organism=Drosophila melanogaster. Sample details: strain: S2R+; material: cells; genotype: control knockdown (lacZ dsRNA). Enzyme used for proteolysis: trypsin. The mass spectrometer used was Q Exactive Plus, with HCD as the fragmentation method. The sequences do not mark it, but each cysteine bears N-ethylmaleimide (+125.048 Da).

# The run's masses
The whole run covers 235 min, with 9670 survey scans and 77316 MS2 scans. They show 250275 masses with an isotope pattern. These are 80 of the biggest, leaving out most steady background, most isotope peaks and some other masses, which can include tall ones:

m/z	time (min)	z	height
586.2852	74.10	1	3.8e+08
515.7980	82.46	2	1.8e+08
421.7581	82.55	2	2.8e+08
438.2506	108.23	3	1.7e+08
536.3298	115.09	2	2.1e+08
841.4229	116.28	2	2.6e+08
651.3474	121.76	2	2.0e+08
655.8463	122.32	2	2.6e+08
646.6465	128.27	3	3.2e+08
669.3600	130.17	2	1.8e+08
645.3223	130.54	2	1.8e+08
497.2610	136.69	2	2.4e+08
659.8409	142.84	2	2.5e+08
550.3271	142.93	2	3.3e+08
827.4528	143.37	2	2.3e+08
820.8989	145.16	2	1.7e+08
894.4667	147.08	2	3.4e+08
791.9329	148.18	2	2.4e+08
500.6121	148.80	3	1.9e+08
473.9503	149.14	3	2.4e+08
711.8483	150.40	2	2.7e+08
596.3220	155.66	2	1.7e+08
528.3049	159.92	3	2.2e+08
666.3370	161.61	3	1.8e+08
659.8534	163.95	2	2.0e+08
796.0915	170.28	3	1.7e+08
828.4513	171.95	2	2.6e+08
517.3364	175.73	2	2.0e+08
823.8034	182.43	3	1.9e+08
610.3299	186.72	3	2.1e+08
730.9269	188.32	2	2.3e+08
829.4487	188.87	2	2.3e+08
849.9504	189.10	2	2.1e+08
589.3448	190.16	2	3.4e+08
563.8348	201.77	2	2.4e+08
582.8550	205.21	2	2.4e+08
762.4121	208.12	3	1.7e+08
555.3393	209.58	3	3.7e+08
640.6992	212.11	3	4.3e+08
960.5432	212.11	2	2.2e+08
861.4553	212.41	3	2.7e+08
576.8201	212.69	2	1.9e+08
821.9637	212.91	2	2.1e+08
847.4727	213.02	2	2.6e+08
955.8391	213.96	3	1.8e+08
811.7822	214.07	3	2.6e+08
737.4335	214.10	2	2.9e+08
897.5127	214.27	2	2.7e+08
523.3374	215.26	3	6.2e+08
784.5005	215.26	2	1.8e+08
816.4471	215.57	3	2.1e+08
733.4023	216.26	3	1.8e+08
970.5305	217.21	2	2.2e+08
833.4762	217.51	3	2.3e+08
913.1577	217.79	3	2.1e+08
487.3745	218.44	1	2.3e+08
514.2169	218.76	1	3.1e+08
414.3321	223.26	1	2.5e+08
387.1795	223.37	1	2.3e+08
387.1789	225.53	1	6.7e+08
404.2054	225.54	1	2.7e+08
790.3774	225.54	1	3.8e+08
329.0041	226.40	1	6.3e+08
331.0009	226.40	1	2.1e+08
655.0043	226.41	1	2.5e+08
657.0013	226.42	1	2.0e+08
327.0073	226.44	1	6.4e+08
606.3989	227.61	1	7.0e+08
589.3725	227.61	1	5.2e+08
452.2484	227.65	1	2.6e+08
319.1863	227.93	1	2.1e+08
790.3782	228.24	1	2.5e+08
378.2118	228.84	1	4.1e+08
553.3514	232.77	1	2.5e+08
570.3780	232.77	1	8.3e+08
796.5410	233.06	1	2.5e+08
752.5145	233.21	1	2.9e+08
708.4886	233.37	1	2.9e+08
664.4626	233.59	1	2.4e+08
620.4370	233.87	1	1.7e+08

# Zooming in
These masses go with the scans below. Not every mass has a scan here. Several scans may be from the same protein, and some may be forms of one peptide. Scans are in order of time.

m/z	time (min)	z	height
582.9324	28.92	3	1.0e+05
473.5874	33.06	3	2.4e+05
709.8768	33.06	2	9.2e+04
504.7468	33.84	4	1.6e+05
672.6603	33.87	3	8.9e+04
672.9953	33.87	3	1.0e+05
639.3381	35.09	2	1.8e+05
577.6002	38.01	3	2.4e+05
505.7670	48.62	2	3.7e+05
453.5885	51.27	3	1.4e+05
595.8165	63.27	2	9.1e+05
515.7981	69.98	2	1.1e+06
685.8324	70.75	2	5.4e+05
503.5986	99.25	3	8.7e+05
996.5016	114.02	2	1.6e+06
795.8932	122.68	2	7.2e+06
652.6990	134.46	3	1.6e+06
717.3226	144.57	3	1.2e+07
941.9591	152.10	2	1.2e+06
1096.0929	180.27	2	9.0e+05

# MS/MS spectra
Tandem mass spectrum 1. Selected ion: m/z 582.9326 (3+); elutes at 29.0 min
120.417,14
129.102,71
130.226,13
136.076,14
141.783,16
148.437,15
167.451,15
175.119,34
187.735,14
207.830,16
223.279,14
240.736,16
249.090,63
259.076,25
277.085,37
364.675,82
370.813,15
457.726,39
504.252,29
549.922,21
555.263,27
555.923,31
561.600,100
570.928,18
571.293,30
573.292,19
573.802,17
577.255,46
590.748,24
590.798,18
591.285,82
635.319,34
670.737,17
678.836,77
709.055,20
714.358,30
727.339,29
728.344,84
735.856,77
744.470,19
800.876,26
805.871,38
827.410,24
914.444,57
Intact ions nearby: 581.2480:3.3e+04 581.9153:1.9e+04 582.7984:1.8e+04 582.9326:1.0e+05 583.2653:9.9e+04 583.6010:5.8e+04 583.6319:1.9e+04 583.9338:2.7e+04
Assigned peaks: 175.119 y1 +R; 504.252 y4 +SNQ; 591.285 y5 +S; 728.344 y6 +H; 364.675 y6^2; 827.410 y7 +V; 914.444 y8 +S; 457.726 y8^2; 571.293 y10^2 +NI; 635.319 y11^2 +Q; 678.836 y12^2 +S; 735.856 y13^2 +N; 277.085 b2 +M(ox)E; 727.339 y13-NH3^2; 259.076 b2-H2O; 249.090 a2; 561.600 prec-CH4SO^3; 577.255 prec-NH3^3
Proposed peptides: {"M(ox)ENSQNISVHSSNQR": 0.99}
From: Protein split ends (spen, Q8SX83)

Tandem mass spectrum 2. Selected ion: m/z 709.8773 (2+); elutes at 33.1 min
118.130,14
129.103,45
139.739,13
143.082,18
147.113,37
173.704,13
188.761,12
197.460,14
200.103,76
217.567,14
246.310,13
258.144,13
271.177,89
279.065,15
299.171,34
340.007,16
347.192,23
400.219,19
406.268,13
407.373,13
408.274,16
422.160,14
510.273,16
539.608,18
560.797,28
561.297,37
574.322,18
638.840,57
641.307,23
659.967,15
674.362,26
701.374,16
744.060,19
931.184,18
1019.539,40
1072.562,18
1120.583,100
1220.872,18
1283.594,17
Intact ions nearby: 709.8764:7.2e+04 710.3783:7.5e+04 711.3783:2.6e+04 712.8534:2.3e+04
Assigned peaks: 147.113 y1 +K; 347.192 y3 +AE; 574.322 y5 +VQ; 1019.539 y9; 510.273 y9^2; 1120.583 y10 +T; 560.797 y10^2; 638.840 y12^2 +GV; 674.362 y13^2 +A; 143.082 b2 +AA; 200.103 b3 +G; 299.171 b4 +V; 400.219 b5 +T; 1072.562 b11; 129.103 y1-H2O; 258.144 y2-H2O; 271.177 a4; 561.297 y10^2 isotope
Proposed peptides: {"AAGVTSTEKVQAEK": 0.99}
From: Jumonji, AT rich interactive domain protein 2 (Jarid2, Q9VT00)

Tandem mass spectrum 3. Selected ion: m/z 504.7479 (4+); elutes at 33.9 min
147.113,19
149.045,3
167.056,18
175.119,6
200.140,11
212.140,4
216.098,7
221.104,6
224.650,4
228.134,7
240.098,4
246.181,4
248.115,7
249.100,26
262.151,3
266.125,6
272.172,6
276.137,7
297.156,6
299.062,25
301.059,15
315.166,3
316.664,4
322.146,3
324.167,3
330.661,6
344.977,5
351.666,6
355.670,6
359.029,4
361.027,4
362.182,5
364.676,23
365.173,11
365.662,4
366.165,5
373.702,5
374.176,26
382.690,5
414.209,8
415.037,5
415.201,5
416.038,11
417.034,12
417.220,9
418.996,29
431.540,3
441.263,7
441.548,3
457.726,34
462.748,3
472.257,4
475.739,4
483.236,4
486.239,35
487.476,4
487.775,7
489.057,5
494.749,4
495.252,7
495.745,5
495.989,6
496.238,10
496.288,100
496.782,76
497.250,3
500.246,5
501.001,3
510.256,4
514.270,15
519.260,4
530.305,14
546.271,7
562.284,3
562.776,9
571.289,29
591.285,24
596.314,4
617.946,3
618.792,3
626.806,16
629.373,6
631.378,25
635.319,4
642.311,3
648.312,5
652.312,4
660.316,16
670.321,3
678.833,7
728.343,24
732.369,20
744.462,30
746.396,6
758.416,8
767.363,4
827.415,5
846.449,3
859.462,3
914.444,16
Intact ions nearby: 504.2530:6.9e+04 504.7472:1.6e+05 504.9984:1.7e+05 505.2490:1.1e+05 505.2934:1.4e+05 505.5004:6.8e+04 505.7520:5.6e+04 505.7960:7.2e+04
Against scan 1, the neutral mass is about 269.19 Da heavier. Recurring here: scan 1's y6, y6^2, y7, y8, y8^2, y10^2, y11^2 and y12^2. Shifted by that mass: that scan's b2 to 546.271 (b4 here).
Assigned peaks: 175.119 y1 +R; 591.285 y5; 728.343 y6 +H; 364.676 y6^2; 827.415 y7 +V; 414.209 y7^2; 914.444 y8 +S; 457.726 y8^2; 514.270 y9^2 +I; 571.289 y10^2 +N; 635.319 y11^2 +Q; 678.833 y12^2 +S; 546.271 b4; 660.316 b5 +N; 330.661 b5^2; 374.176 b6^2 +S; 486.239 y4-H2O; 355.670 y6-H2O^2; 562.284 y10-H2O^2; 562.776 y10-NH3^2; 626.806 y11-NH3^2; 670.321 y12-NH3^2; 596.314 b5-CH4SO; 322.146 b5-NH3^2; 365.173 b6-H2O^2; 365.662 b6-NH3^2; 500.246 prec-H2O^4; 297.156 internal NIS-H2O; 315.166 internal NIS; 324.167 internal SVH
Proposed peptides: {"IRM(ox)ENSQNISVHSSNQR": 0.99}
From: Protein split ends (spen, Q8SX83)

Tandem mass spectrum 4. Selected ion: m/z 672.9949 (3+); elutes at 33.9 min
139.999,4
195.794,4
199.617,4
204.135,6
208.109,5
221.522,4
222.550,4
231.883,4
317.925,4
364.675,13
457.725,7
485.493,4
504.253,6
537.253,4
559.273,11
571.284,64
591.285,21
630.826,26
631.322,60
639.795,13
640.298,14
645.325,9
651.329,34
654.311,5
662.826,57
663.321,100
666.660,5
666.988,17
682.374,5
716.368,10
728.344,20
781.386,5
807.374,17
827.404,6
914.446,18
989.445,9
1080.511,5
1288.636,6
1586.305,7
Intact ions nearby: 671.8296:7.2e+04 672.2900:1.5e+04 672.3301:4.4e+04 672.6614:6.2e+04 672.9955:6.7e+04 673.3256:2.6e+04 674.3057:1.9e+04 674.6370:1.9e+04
Assigned peaks: 504.253 y4; 591.285 y5 +S; 728.344 y6 +H; 364.675 y6^2; 827.404 y7 +V; 914.446 y8 +S; 457.725 y8^2; 571.284 y10^2 +NI; 989.445 b8; 1288.636 b11 +ISV; 651.329 prec-CH4SO^3; 666.660 prec-H2O^3; 666.988 prec-NH3^3
Proposed peptides: {"IRM(ox)ENSQNISVHSSNQR at M+1": 0.90}
From: Protein split ends (spen, Q8SX83)

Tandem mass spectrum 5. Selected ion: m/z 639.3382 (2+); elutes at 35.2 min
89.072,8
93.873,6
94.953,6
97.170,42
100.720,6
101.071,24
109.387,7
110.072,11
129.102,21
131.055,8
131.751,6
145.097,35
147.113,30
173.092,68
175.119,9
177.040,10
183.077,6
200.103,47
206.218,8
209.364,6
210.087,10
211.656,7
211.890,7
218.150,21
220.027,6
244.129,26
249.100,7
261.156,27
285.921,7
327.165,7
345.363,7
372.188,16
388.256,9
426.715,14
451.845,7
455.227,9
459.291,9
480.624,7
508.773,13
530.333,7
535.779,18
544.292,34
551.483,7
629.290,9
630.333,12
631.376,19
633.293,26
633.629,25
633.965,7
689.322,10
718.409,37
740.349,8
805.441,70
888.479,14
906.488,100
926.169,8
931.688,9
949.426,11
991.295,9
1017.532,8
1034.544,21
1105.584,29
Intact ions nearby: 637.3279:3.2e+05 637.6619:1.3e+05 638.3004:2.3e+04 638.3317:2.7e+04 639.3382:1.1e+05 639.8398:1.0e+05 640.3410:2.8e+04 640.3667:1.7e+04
Assigned peaks: 147.113 y1 +K; 218.150 y2 +A; 388.256 y4 +AV; 459.291 y5 +A; 530.333 y6 +A; 631.376 y7 +T; 718.409 y8 +S; 805.441 y9 +S; 906.488 y10 +T; 1034.544 y11 +Q; 1105.584 y12 +A; 173.092 b2 +TA; 244.129 b3 +A; 372.188 b4 +Q; 129.102 y1-H2O; 888.479 y10-H2O; 508.773 y11-H2O^2; 544.292 y12-H2O^2; 455.227 b5-H2O; 629.290 b7-H2O; 145.097 a2; 630.333 prec-H2O^2; 200.103 internal AQ; 101.071 Q immonium
Proposed peptides: {"TAAQTSSTAAAVAK": 0.99}
From: Jumonji, AT rich interactive domain protein 2 (Jarid2, Q9VT00)

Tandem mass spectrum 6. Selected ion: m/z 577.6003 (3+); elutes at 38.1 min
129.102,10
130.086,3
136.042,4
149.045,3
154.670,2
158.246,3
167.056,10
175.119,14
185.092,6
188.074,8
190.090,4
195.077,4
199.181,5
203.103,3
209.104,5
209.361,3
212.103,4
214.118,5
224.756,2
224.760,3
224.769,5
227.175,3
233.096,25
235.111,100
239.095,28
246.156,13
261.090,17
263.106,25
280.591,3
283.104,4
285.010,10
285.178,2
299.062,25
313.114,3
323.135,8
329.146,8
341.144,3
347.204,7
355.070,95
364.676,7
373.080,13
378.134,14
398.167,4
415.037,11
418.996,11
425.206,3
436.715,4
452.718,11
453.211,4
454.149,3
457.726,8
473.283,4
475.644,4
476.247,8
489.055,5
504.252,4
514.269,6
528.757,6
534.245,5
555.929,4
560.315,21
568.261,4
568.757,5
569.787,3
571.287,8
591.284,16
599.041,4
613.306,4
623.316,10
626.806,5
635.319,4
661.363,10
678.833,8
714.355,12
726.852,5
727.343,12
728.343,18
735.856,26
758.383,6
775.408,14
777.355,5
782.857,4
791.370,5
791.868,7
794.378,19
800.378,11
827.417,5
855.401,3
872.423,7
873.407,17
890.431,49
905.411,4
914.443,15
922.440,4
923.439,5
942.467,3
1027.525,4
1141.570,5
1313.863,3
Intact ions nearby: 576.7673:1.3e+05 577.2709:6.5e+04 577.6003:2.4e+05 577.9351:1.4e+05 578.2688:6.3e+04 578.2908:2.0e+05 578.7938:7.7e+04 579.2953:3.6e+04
Compared with scan 1, the neutral mass is about 16.00 Da lighter. Shared peaks include that scan's y6^2, y7, y8, y8^2, y10^2, y11^2, y12^2 and y13^2. Moved by the same mass: that scan's b2 to 261.090.
Assigned peaks: 175.119 y1 +R; 504.252 y4 +SNQ; 591.284 y5 +S; 728.343 y6 +H; 364.676 y6^2; 827.417 y7 +V; 914.443 y8 +S; 457.726 y8^2; 1027.525 y9 +I; 514.269 y9^2; 1141.570 y10 +N; 571.287 y10^2; 635.319 y11^2 +Q; 678.833 y12^2 +S; 735.856 y13^2 +N; 800.378 y14^2 +E; 261.090 b2 +ME; 626.806 y11-NH3^2; 726.852 y13-H2O^2; 727.343 y13-NH3^2; 791.370 y14-H2O^2; 791.868 y14-NH3^2; 233.096 a2
Proposed peptides: {"MENSQNISVHSSNQR": 0.99}
From: Protein split ends (spen, Q8SX83)
Likely interfering peptide: VNDLTVDHSR (2+, m/z 578.29): 214.118 b2; 329.146 b3; 613.306 y5; 714.355 y6; 942.467 y8

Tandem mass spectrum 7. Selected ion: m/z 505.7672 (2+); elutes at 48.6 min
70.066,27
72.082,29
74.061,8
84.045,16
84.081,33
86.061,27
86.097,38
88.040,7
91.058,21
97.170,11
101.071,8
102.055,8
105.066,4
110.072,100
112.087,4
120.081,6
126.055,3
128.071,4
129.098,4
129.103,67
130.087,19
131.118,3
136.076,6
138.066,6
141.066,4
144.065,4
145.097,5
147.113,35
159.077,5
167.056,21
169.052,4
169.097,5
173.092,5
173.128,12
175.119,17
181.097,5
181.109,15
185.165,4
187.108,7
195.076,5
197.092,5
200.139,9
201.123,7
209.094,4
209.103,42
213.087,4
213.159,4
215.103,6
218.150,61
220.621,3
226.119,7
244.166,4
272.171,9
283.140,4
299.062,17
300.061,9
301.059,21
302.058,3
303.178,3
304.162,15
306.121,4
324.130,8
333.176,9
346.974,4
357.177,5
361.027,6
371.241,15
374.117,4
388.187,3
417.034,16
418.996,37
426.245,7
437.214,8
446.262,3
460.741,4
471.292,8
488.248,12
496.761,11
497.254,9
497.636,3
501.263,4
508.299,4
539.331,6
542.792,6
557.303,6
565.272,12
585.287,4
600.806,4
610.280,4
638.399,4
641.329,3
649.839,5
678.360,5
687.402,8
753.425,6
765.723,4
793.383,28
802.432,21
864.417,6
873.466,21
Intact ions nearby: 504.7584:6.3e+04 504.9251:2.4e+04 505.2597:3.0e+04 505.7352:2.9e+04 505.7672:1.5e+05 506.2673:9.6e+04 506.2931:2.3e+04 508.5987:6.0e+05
Assigned peaks: 147.113 y1 +K; 218.150 y2 +A; 333.176 y3 +D; 446.262 y4 +L; 687.402 y6 +LQ; 802.432 y7 +D; 873.466 y8 +A; 209.103 b2 +HA; 324.130 b3 +D; 437.214 b4 +L; 565.272 b5 +Q; 283.140 b5^2; 678.360 b6 +L; 793.383 b7 +D; 864.417 b8 +A; 129.103 y1-H2O; 130.087 y1-NH3; 200.139 y2-H2O; 201.123 y2-NH3; 306.121 b3-H2O; 388.187 b7-H2O^2; 181.109 a2; 496.761 prec-H2O^2; 497.254 prec-NH3^2; 357.177 internal DLQ; 84.045 Q-NH3 immonium; 84.081 K-NH3 immonium; 86.097 L/I immonium; 88.040 D immonium; 101.071 Q immonium; 110.072 H immonium
Proposed peptides: {"HADLQLDAK": 0.99}
From: Protein split ends (spen, Q8SX83)

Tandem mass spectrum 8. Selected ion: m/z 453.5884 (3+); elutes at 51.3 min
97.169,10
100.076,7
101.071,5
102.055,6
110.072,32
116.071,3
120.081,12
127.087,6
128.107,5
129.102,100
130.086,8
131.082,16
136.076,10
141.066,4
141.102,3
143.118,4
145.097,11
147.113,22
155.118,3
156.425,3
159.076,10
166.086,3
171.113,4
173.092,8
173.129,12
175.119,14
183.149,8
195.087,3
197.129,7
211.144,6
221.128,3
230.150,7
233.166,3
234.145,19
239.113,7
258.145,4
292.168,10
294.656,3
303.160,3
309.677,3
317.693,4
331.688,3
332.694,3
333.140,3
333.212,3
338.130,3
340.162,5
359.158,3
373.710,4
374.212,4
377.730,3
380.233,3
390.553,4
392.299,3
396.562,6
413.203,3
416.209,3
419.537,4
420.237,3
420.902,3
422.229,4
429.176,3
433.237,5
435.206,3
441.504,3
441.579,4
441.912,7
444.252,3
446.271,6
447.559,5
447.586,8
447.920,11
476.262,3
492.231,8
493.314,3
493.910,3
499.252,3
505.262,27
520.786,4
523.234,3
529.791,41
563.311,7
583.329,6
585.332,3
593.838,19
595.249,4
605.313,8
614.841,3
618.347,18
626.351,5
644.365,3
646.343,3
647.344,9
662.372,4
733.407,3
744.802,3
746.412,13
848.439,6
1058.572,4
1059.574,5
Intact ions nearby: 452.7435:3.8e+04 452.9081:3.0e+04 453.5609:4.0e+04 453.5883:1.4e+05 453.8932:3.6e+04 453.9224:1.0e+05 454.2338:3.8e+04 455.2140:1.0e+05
Assigned peaks: 147.113 y1 +K; 234.145 y2 +S; 492.231 y4 +EE; 605.313 y5 +L; 303.160 y5^2; 733.407 y6 +K; 848.439 y7 +D; 1058.572 y9 +PL; 529.791 y9^2; 593.838 y10^2 +K; 644.365 y11^2 +T; 173.092 b2 +AT; 626.351 b6; 377.730 b7^2 +K; 563.311 b10^2 +LEE; 129.102 y1-H2O; 130.086 y1-NH3; 416.209 y7-NH3^2; 520.786 y9-H2O^2; 380.233 b4-H2O; 493.314 b5-H2O; 145.097 a2; 447.586 prec-H2O^3; 102.055 E immonium; 447.920 prec-H2O^3 isotope; 1059.574 y9 isotope
Proposed peptides: {"ATKPLDKLEESK": 0.99}
From: Protein split ends (spen, Q8SX83)

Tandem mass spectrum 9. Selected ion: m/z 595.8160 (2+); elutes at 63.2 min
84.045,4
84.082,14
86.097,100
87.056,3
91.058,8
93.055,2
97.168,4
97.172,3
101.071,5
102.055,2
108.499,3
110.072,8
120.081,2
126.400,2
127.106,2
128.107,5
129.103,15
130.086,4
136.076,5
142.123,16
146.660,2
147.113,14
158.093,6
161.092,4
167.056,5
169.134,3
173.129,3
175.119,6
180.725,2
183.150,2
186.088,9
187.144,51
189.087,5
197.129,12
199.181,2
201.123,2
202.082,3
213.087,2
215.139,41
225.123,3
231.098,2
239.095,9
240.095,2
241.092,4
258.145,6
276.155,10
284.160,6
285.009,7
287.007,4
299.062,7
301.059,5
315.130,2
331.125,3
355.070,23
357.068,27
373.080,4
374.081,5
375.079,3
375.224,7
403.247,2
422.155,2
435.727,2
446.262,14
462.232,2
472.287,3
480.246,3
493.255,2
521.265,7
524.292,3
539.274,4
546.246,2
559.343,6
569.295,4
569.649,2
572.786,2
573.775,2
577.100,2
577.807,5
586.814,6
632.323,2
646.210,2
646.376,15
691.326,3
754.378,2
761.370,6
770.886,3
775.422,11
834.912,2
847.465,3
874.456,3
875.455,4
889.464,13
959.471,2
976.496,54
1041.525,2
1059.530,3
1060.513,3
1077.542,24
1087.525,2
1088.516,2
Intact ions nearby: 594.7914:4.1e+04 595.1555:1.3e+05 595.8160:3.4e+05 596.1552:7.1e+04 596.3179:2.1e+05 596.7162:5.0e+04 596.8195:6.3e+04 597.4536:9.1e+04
Assigned peaks: 147.113 y1 +K; 276.155 y2 +E; 375.224 y3 +V; 446.262 y4 +A; 559.343 y5 +L; 646.376 y6 +S; 775.422 y7 +E; 889.464 y8 +N; 976.496 y9 +S; 1077.542 y10 +T; 539.274 y10^2; 215.139 b2 +IT; 129.103 y1-H2O; 130.086 y1-NH3; 258.145 y2-H2O; 959.471 y9-NH3; 1059.530 y10-H2O; 1060.513 y10-NH3; 197.129 b2-H2O; 284.160 b3-H2O; 187.144 a2; 586.814 prec-H2O^2; 161.092 internal TS-CO; 173.129 internal SL-CO; 189.087 internal TS; 201.123 internal SL; 202.082 internal SN; 331.125 internal SNE; 84.045 E-H2O immonium; 84.082 K-NH3 immonium; 86.097 L/I immonium; 87.056 N immonium; 102.055 E immonium
Proposed peptides: {"ITSNESLAVEK": 0.99}
From: Jumonji, AT rich interactive domain protein 2 (Jarid2, Q9VT00)

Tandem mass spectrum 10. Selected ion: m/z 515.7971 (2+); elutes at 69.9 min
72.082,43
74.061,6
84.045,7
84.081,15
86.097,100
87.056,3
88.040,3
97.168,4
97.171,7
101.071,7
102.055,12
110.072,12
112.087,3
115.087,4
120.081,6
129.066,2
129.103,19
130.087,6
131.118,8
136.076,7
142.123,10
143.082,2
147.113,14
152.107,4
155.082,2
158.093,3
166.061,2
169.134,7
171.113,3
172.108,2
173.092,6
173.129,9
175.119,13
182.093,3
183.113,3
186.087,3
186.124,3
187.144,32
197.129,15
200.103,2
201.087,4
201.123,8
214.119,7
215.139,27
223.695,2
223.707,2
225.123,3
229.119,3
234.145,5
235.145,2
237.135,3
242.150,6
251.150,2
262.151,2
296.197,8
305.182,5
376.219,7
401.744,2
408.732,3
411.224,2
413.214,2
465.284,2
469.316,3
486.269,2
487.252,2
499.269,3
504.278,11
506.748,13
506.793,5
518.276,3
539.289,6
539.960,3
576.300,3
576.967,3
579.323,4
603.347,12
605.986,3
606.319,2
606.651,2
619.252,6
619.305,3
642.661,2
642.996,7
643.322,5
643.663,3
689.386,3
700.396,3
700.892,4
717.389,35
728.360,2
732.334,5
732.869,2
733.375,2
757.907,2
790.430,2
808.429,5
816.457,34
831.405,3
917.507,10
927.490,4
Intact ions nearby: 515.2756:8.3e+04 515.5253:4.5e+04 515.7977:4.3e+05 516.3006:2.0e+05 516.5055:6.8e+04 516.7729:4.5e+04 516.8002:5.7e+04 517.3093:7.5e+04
Assigned peaks: 147.113 y1 +K; 234.145 y2 +S; 305.182 y3 +A; 376.219 y4 +A; 504.278 y5 +Q; 603.347 y6 +V; 717.389 y7 +N; 816.457 y8 +V; 408.732 y8^2; 917.507 y9 +T; 215.139 b2 +LT; 129.103 y1-H2O; 130.087 y1-NH3; 486.269 y5-H2O; 487.252 y5-NH3; 197.129 b2-H2O; 296.197 b3-H2O; 411.224 b4-NH3; 187.144 a2; 506.793 prec-H2O^2; 115.087 internal AA-CO; 143.082 internal AA; 172.108 internal QA-CO; 173.129 internal TV-CO; 183.113 internal TV-H2O; 186.124 internal VN-CO; 200.103 internal QA; 201.123 internal TV; 214.119 internal VN; 413.214 internal NVQA; 72.082 V immonium; 74.061 T immonium; 84.045 Q-NH3 immonium; 84.081 K-NH3 immonium; 86.097 L/I immonium; 87.056 N immonium; 101.071 Q immonium
Proposed peptides: {"LTVNVQAASK": 0.99}
From: Protein split ends (spen, Q8SX83)

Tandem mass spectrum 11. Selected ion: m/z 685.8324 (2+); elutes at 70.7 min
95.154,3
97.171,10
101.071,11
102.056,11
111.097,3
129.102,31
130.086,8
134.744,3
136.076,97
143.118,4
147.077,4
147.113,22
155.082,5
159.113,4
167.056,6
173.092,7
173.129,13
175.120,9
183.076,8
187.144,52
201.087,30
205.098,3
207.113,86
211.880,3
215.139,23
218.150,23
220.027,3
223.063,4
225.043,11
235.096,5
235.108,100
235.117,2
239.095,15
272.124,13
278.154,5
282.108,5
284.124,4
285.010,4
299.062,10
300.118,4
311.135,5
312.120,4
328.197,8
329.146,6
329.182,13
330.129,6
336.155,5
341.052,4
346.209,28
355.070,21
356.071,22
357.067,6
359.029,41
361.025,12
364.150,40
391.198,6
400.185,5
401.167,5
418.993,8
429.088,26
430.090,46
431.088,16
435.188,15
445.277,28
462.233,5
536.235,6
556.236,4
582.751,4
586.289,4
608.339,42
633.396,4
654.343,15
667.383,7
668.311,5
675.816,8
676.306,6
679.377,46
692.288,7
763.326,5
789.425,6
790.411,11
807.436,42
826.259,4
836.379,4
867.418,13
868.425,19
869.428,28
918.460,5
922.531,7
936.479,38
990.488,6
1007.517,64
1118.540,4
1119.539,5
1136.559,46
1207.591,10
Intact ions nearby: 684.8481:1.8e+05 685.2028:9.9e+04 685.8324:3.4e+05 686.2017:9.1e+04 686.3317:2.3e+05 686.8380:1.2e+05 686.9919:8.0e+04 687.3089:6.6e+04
Assigned peaks: 147.113 y1 +K; 218.150 y2 +A; 346.209 y3 +Q; 445.277 y4 +V; 608.339 y5 +Y; 679.377 y6 +A; 807.436 y7 +Q; 936.479 y8 +E; 1007.517 y9 +A; 1136.559 y10 +E; 1207.591 y11 +A; 235.108 b2 +YA; 364.150 b3 +E; 435.188 b4 +A; 692.288 b6 +EQ; 763.326 b7 +A; 129.102 y1-H2O; 130.086 y1-NH3; 328.197 y3-H2O; 329.182 y3-NH3; 790.411 y7-NH3; 918.460 y8-H2O; 990.488 y9-NH3; 1118.540 y10-H2O; 1119.539 y10-NH3; 207.113 a2; 336.155 a3; 173.092 internal AE-CO; 183.076 internal AE-H2O; 201.087 internal AE; 272.124 internal AEA; 311.135 internal AEQ-H2O; 312.120 internal EAE-H2O; 329.146 internal AEQ; 330.129 internal EAE; 391.198 internal YVQ; 400.185 internal AEQA; 401.167 internal AEAE; 462.233 internal QAYV; 101.071 Q immonium; 102.056 E immonium; 136.076 Y immonium
Proposed peptides: {"YAEAEQAYVQAK": 0.99}
From: Protein O-mannosyl-transferase Tmtc3 (Tmtc3, Q7K4B6)

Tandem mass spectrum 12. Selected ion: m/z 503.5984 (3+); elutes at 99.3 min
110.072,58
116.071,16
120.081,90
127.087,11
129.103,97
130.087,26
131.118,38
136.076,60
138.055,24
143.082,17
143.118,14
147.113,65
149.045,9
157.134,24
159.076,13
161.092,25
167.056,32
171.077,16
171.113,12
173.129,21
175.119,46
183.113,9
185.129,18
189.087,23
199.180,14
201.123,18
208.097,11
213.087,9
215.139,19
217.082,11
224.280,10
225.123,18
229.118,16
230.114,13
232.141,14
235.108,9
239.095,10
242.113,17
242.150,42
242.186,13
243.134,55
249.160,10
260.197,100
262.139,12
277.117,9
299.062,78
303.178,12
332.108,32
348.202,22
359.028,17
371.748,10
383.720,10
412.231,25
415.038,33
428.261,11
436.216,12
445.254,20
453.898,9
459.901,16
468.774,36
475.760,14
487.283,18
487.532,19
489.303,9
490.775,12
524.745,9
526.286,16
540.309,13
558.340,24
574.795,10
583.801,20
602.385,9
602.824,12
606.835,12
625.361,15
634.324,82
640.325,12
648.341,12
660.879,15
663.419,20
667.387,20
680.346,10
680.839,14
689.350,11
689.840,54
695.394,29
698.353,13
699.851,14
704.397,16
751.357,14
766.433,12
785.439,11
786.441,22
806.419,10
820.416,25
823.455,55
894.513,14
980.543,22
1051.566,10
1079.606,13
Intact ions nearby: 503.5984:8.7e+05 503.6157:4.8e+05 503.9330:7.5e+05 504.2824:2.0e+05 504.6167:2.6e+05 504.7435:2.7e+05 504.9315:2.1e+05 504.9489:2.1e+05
Assigned peaks: 175.119 y1 +R; 232.141 y2 +G; 445.254 y4 +NV; 558.340 y5 +I; 695.394 y6 +H; 348.202 y6^2; 766.433 y7 +A; 383.720 y7^2; 823.455 y8 +G; 412.231 y8^2; 468.774 y9^2 +I; 1051.566 y10 +D; 526.286 y10^2; 583.801 y11^2 +D; 634.324 y12^2 +T; 698.353 y13^2 +Q; 242.150 b2 +IQ; 574.795 y11-H2O^2; 689.350 y13-H2O^2; 689.840 y13-NH3^2; 225.123 b2-NH3; 332.108 internal TDD; 110.072 H immonium
Proposed peptides: {"IQTDDIGAHINVGR": 0.99}
From: Protein O-mannosyl-transferase Tmtc3 (Tmtc3, Q7K4B6)
Likely interfering peptide: TSAAVVSYQLVKDK (3+, m/z 503.62): 147.113 y1; 189.087 b2; 262.139 y2; 489.303 y4; 602.385 y5; 980.543 y8; 1079.606 y9

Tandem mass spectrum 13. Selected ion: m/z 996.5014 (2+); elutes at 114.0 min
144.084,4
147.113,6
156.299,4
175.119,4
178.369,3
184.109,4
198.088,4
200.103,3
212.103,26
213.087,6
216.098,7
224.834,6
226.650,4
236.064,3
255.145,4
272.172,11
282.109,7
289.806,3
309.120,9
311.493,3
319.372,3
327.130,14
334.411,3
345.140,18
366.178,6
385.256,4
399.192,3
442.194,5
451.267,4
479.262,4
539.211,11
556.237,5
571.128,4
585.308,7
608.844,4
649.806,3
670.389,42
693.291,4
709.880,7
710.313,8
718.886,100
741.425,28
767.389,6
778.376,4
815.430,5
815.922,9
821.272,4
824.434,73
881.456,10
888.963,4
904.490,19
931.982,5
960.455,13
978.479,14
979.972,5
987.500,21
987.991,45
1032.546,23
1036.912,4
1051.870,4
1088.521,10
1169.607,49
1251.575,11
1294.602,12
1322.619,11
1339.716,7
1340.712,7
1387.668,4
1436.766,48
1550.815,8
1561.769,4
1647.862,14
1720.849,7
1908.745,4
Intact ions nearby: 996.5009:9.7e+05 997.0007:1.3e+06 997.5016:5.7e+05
Assigned peaks: 175.119 y1 +R; 272.172 y2 +P; 385.256 y3 +L; 670.389 y6 +PST; 741.425 y7 +A; 904.490 y8 +Y; 1032.546 y9 +Q; 1169.607 y10 +H; 585.308 y10^2; 1339.716 y12 +GI; 1436.766 y13 +P; 718.886 y13^2; 1550.815 y14 +N; 1647.862 y15 +P; 824.434 y15^2; 881.456 y16^2 +N; 931.982 y17^2 +T; 345.140 b3 +(ac)-STN; 442.194 b4 +P; 556.237 b5 +N; 710.313 b7 +PG; 960.455 b9 +IH; 1088.521 b10 +Q; 1251.575 b11 +Y; 1322.619 b12 +A; 255.145 y2-NH3; 709.880 y13-H2O^2; 767.389 y14-NH3^2; 815.430 y15-H2O^2; 815.922 y15-NH3^2; 213.087 b2-H2O; 327.130 b3-H2O; 539.211 b5-NH3; 693.291 b7-NH3; 987.500 prec-H2O^2; 987.991 prec-NH3^2; 184.109 internal NP-CO; 198.088 internal TN-H2O; 212.103 internal NP; 216.098 internal TN; 366.178 internal PNPG; 479.262 internal PNPGI; 1340.712 y12 isotope
Proposed peptides: {"(ac)-STNPNPGIHQYAPSTLPR": 0.99}
From: Protein O-mannosyl-transferase Tmtc3 (Tmtc3, Q7K4B6)

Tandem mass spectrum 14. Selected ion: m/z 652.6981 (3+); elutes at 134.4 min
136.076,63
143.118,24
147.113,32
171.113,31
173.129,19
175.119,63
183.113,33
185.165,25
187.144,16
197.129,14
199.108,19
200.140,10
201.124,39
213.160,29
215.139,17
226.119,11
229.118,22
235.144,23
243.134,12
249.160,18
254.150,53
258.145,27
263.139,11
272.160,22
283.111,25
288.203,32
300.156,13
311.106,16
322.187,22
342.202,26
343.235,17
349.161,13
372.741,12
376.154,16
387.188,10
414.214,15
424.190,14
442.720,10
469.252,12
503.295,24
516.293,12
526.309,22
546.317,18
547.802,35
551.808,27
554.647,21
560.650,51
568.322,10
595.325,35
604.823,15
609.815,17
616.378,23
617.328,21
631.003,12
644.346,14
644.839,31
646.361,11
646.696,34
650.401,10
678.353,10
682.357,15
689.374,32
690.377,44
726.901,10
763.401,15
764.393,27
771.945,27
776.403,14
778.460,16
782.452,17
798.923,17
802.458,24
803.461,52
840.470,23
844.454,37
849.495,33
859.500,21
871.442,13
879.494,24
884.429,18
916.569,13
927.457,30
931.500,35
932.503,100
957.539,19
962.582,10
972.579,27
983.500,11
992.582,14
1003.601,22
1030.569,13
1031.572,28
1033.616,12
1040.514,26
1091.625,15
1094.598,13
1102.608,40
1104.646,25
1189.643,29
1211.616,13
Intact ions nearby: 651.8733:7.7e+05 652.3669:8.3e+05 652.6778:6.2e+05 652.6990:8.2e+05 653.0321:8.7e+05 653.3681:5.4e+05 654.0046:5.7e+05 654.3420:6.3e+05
Assigned peaks: 147.113 y1 +K; 972.579 y9; 771.945 y14^2; 840.470 y15^2 +H; 560.650 y15^3; 414.214 b3 +LYH; 871.442 b7; 258.145 y2-H2O; 249.160 a2; 646.696 prec-H2O^3; 136.076 Y immonium
Proposed peptides: {"LYHTVQELGGLKEVIEK": 0.90}
From: Jumonji, AT rich interactive domain protein 2 (Jarid2, Q9VT00)

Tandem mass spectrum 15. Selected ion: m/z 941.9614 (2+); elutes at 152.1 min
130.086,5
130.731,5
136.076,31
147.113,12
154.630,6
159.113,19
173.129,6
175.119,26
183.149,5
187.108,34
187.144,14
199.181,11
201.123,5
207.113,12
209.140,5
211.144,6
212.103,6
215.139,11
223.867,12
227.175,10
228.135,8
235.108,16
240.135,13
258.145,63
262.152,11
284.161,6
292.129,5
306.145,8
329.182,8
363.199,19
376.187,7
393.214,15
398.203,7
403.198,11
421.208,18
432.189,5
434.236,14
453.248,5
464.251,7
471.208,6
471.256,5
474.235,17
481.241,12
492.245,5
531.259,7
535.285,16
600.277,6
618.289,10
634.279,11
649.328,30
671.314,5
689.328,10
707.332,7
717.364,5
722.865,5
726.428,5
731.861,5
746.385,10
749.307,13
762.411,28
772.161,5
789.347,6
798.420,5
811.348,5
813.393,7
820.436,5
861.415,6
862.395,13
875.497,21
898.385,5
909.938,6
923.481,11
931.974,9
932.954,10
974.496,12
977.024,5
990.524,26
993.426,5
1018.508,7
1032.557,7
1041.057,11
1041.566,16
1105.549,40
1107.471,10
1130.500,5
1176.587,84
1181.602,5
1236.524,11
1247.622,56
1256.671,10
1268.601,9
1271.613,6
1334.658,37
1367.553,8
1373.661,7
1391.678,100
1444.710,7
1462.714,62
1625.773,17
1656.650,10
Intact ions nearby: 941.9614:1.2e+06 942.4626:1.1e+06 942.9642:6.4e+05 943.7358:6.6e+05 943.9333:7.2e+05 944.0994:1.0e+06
Assigned peaks: 175.119 y1 +R; 262.152 y2 +S; 363.199 y3 +T; 434.236 y4 +A; 535.285 y5 +T; 649.328 y6 +N; 762.411 y7 +L; 875.497 y8 +L; 990.524 y9 +D; 1105.549 y10 +D; 1176.587 y11 +A; 1247.622 y12 +A; 1334.658 y13 +S; 1391.678 y14 +G; 1462.714 y15 +A; 731.861 y15^2; 1625.773 y16 +Y; 813.393 y16^2; 187.108 b2 +SV; 258.145 b3 +A; 421.208 b4 +Y; 492.245 b5 +A; 707.332 b8 +GSA; 1373.661 y14-H2O; 1444.710 y15-H2O; 240.135 b3-H2O; 403.198 b4-H2O; 474.235 b5-H2O; 531.259 b6-H2O; 618.289 b7-H2O; 689.328 b8-H2O; 159.113 a2; 393.214 a4; 464.251 a5; 932.954 prec-H2O^2; 199.181 internal LL-CO; 207.113 internal AY-CO; 227.175 internal LL; 228.135 internal LN; 235.108 internal AY; 292.129 internal YAG; 306.145 internal AYA; 329.182 internal LNT; 136.076 Y immonium
Proposed peptides: {"SVAYAGSAADDLLNTATSR": 0.99}
From: Protein split ends (spen, Q8SX83)

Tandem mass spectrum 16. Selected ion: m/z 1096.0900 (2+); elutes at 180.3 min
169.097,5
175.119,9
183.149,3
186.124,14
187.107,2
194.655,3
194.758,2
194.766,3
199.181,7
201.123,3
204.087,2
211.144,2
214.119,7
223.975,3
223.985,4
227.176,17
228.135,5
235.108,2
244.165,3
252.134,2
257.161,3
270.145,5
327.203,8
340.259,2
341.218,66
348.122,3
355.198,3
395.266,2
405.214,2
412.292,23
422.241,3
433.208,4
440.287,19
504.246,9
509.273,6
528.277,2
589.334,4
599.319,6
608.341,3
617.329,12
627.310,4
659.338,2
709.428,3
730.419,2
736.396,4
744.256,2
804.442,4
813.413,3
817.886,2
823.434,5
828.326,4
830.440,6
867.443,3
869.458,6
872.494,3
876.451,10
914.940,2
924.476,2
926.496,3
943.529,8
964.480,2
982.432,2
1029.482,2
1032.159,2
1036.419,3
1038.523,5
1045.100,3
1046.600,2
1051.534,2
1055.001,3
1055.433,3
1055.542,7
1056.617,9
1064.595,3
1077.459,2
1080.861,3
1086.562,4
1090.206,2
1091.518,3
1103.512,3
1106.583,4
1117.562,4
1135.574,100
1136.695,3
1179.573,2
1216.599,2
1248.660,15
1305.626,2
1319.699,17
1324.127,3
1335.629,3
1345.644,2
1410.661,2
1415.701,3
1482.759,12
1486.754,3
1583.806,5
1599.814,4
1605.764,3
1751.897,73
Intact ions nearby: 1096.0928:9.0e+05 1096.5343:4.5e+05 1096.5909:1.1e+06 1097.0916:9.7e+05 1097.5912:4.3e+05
Assigned peaks: 422.241 y3 +FQK; 509.273 y4 +S; 608.341 y5 +V; 736.396 y7 +GA; 823.434 y8 +S; 1038.523 y11 +GSA; 1135.574 y12 +P; 1248.660 y13 +L; 1319.699 y14 +A; 1482.759 y15 +Y; 1583.806 y16 +T; 1751.897 y18 +PA; 876.451 y18^2; 227.176 b2 +IL; 341.218 b3 +N; 440.287 b4 +V; 709.428 b7 +PAT; 872.494 b8 +Y; 943.529 b9 +A; 1056.617 b10 +L; 257.161 y2-H2O; 405.214 y3-NH3; 964.480 y10-NH3; 1117.562 y12-H2O; 867.443 y18-H2O^2; 926.496 b9-NH3; 199.181 a2; 412.292 a4; 169.097 internal PA; 183.149 internal LP-CO; 186.124 internal NV-CO; 187.107 internal VS; 211.144 internal LP; 214.119 internal NV; 228.135 internal LN; 235.108 internal YA; 252.134 internal PAT-H2O; 270.145 internal PAT; 327.203 internal LNV; 355.198 internal LPGS; 433.208 internal PATY; 504.246 internal PATYA; 617.329 internal PATYAL
Proposed peptides: {"ILNVPATYALPGSASGAVSFQK": 0.99}
From: Jumonji, AT rich interactive domain protein 2 (Jarid2, Q9VT00)

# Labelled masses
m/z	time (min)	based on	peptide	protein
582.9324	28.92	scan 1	M(ox)ENSQNISVHSSNQR	spen
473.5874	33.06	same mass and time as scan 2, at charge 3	AAGVTSTEKVQAEK	Jarid2
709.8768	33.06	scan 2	AAGVTSTEKVQAEK	Jarid2
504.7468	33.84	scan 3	IRM(ox)ENSQNISVHSSNQR	spen
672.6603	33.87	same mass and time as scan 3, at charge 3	IRM(ox)ENSQNISVHSSNQR	spen
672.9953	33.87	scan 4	IRM(ox)ENSQNISVHSSNQR at M+1	spen
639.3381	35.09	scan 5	TAAQTSSTAAAVAK	Jarid2
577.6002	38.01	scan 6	MENSQNISVHSSNQR	spen
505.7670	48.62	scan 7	HADLQLDAK	spen
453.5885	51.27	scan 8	ATKPLDKLEESK	spen
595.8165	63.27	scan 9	ITSNESLAVEK	Jarid2
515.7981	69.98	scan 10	LTVNVQAASK	spen
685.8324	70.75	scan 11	YAEAEQAYVQAK	Tmtc3
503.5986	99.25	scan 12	IQTDDIGAHINVGR	Tmtc3
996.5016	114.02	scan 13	(ac)-STNPNPGIHQYAPSTLPR	Tmtc3
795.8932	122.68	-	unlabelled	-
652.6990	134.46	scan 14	LYHTVQELGGLKEVIEK	Jarid2
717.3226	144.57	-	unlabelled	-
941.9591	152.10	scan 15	SVAYAGSAADDLLNTATSR	spen
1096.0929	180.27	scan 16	ILNVPATYALPGSASGAVSFQK	Jarid2

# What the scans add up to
- Scans 1, 3, 4, 6, 7, 8, 10 and 15: 6 peptides of Protein split ends (spen, Q8SX83). These scans cover residues 293-311, 2181-2197, 3079-3097 and 3268-3279 of its 5560 residues.
- Scans 2, 5, 9, 14 and 16: 5 peptides of Jumonji, AT rich interactive domain protein 2 (Jarid2, Q9VT00). These scans cover residues 917-938, 1336-1346, 1700-1713, 1842-1858 and 2249-2262 of its 2351 residues.
- Scans 11, 12 and 13: 3 peptides of Protein O-mannosyl-transferase Tmtc3 (Tmtc3, Q7K4B6). These scans cover residues 2-19, 543-556 and 564-575 of its 926 residues.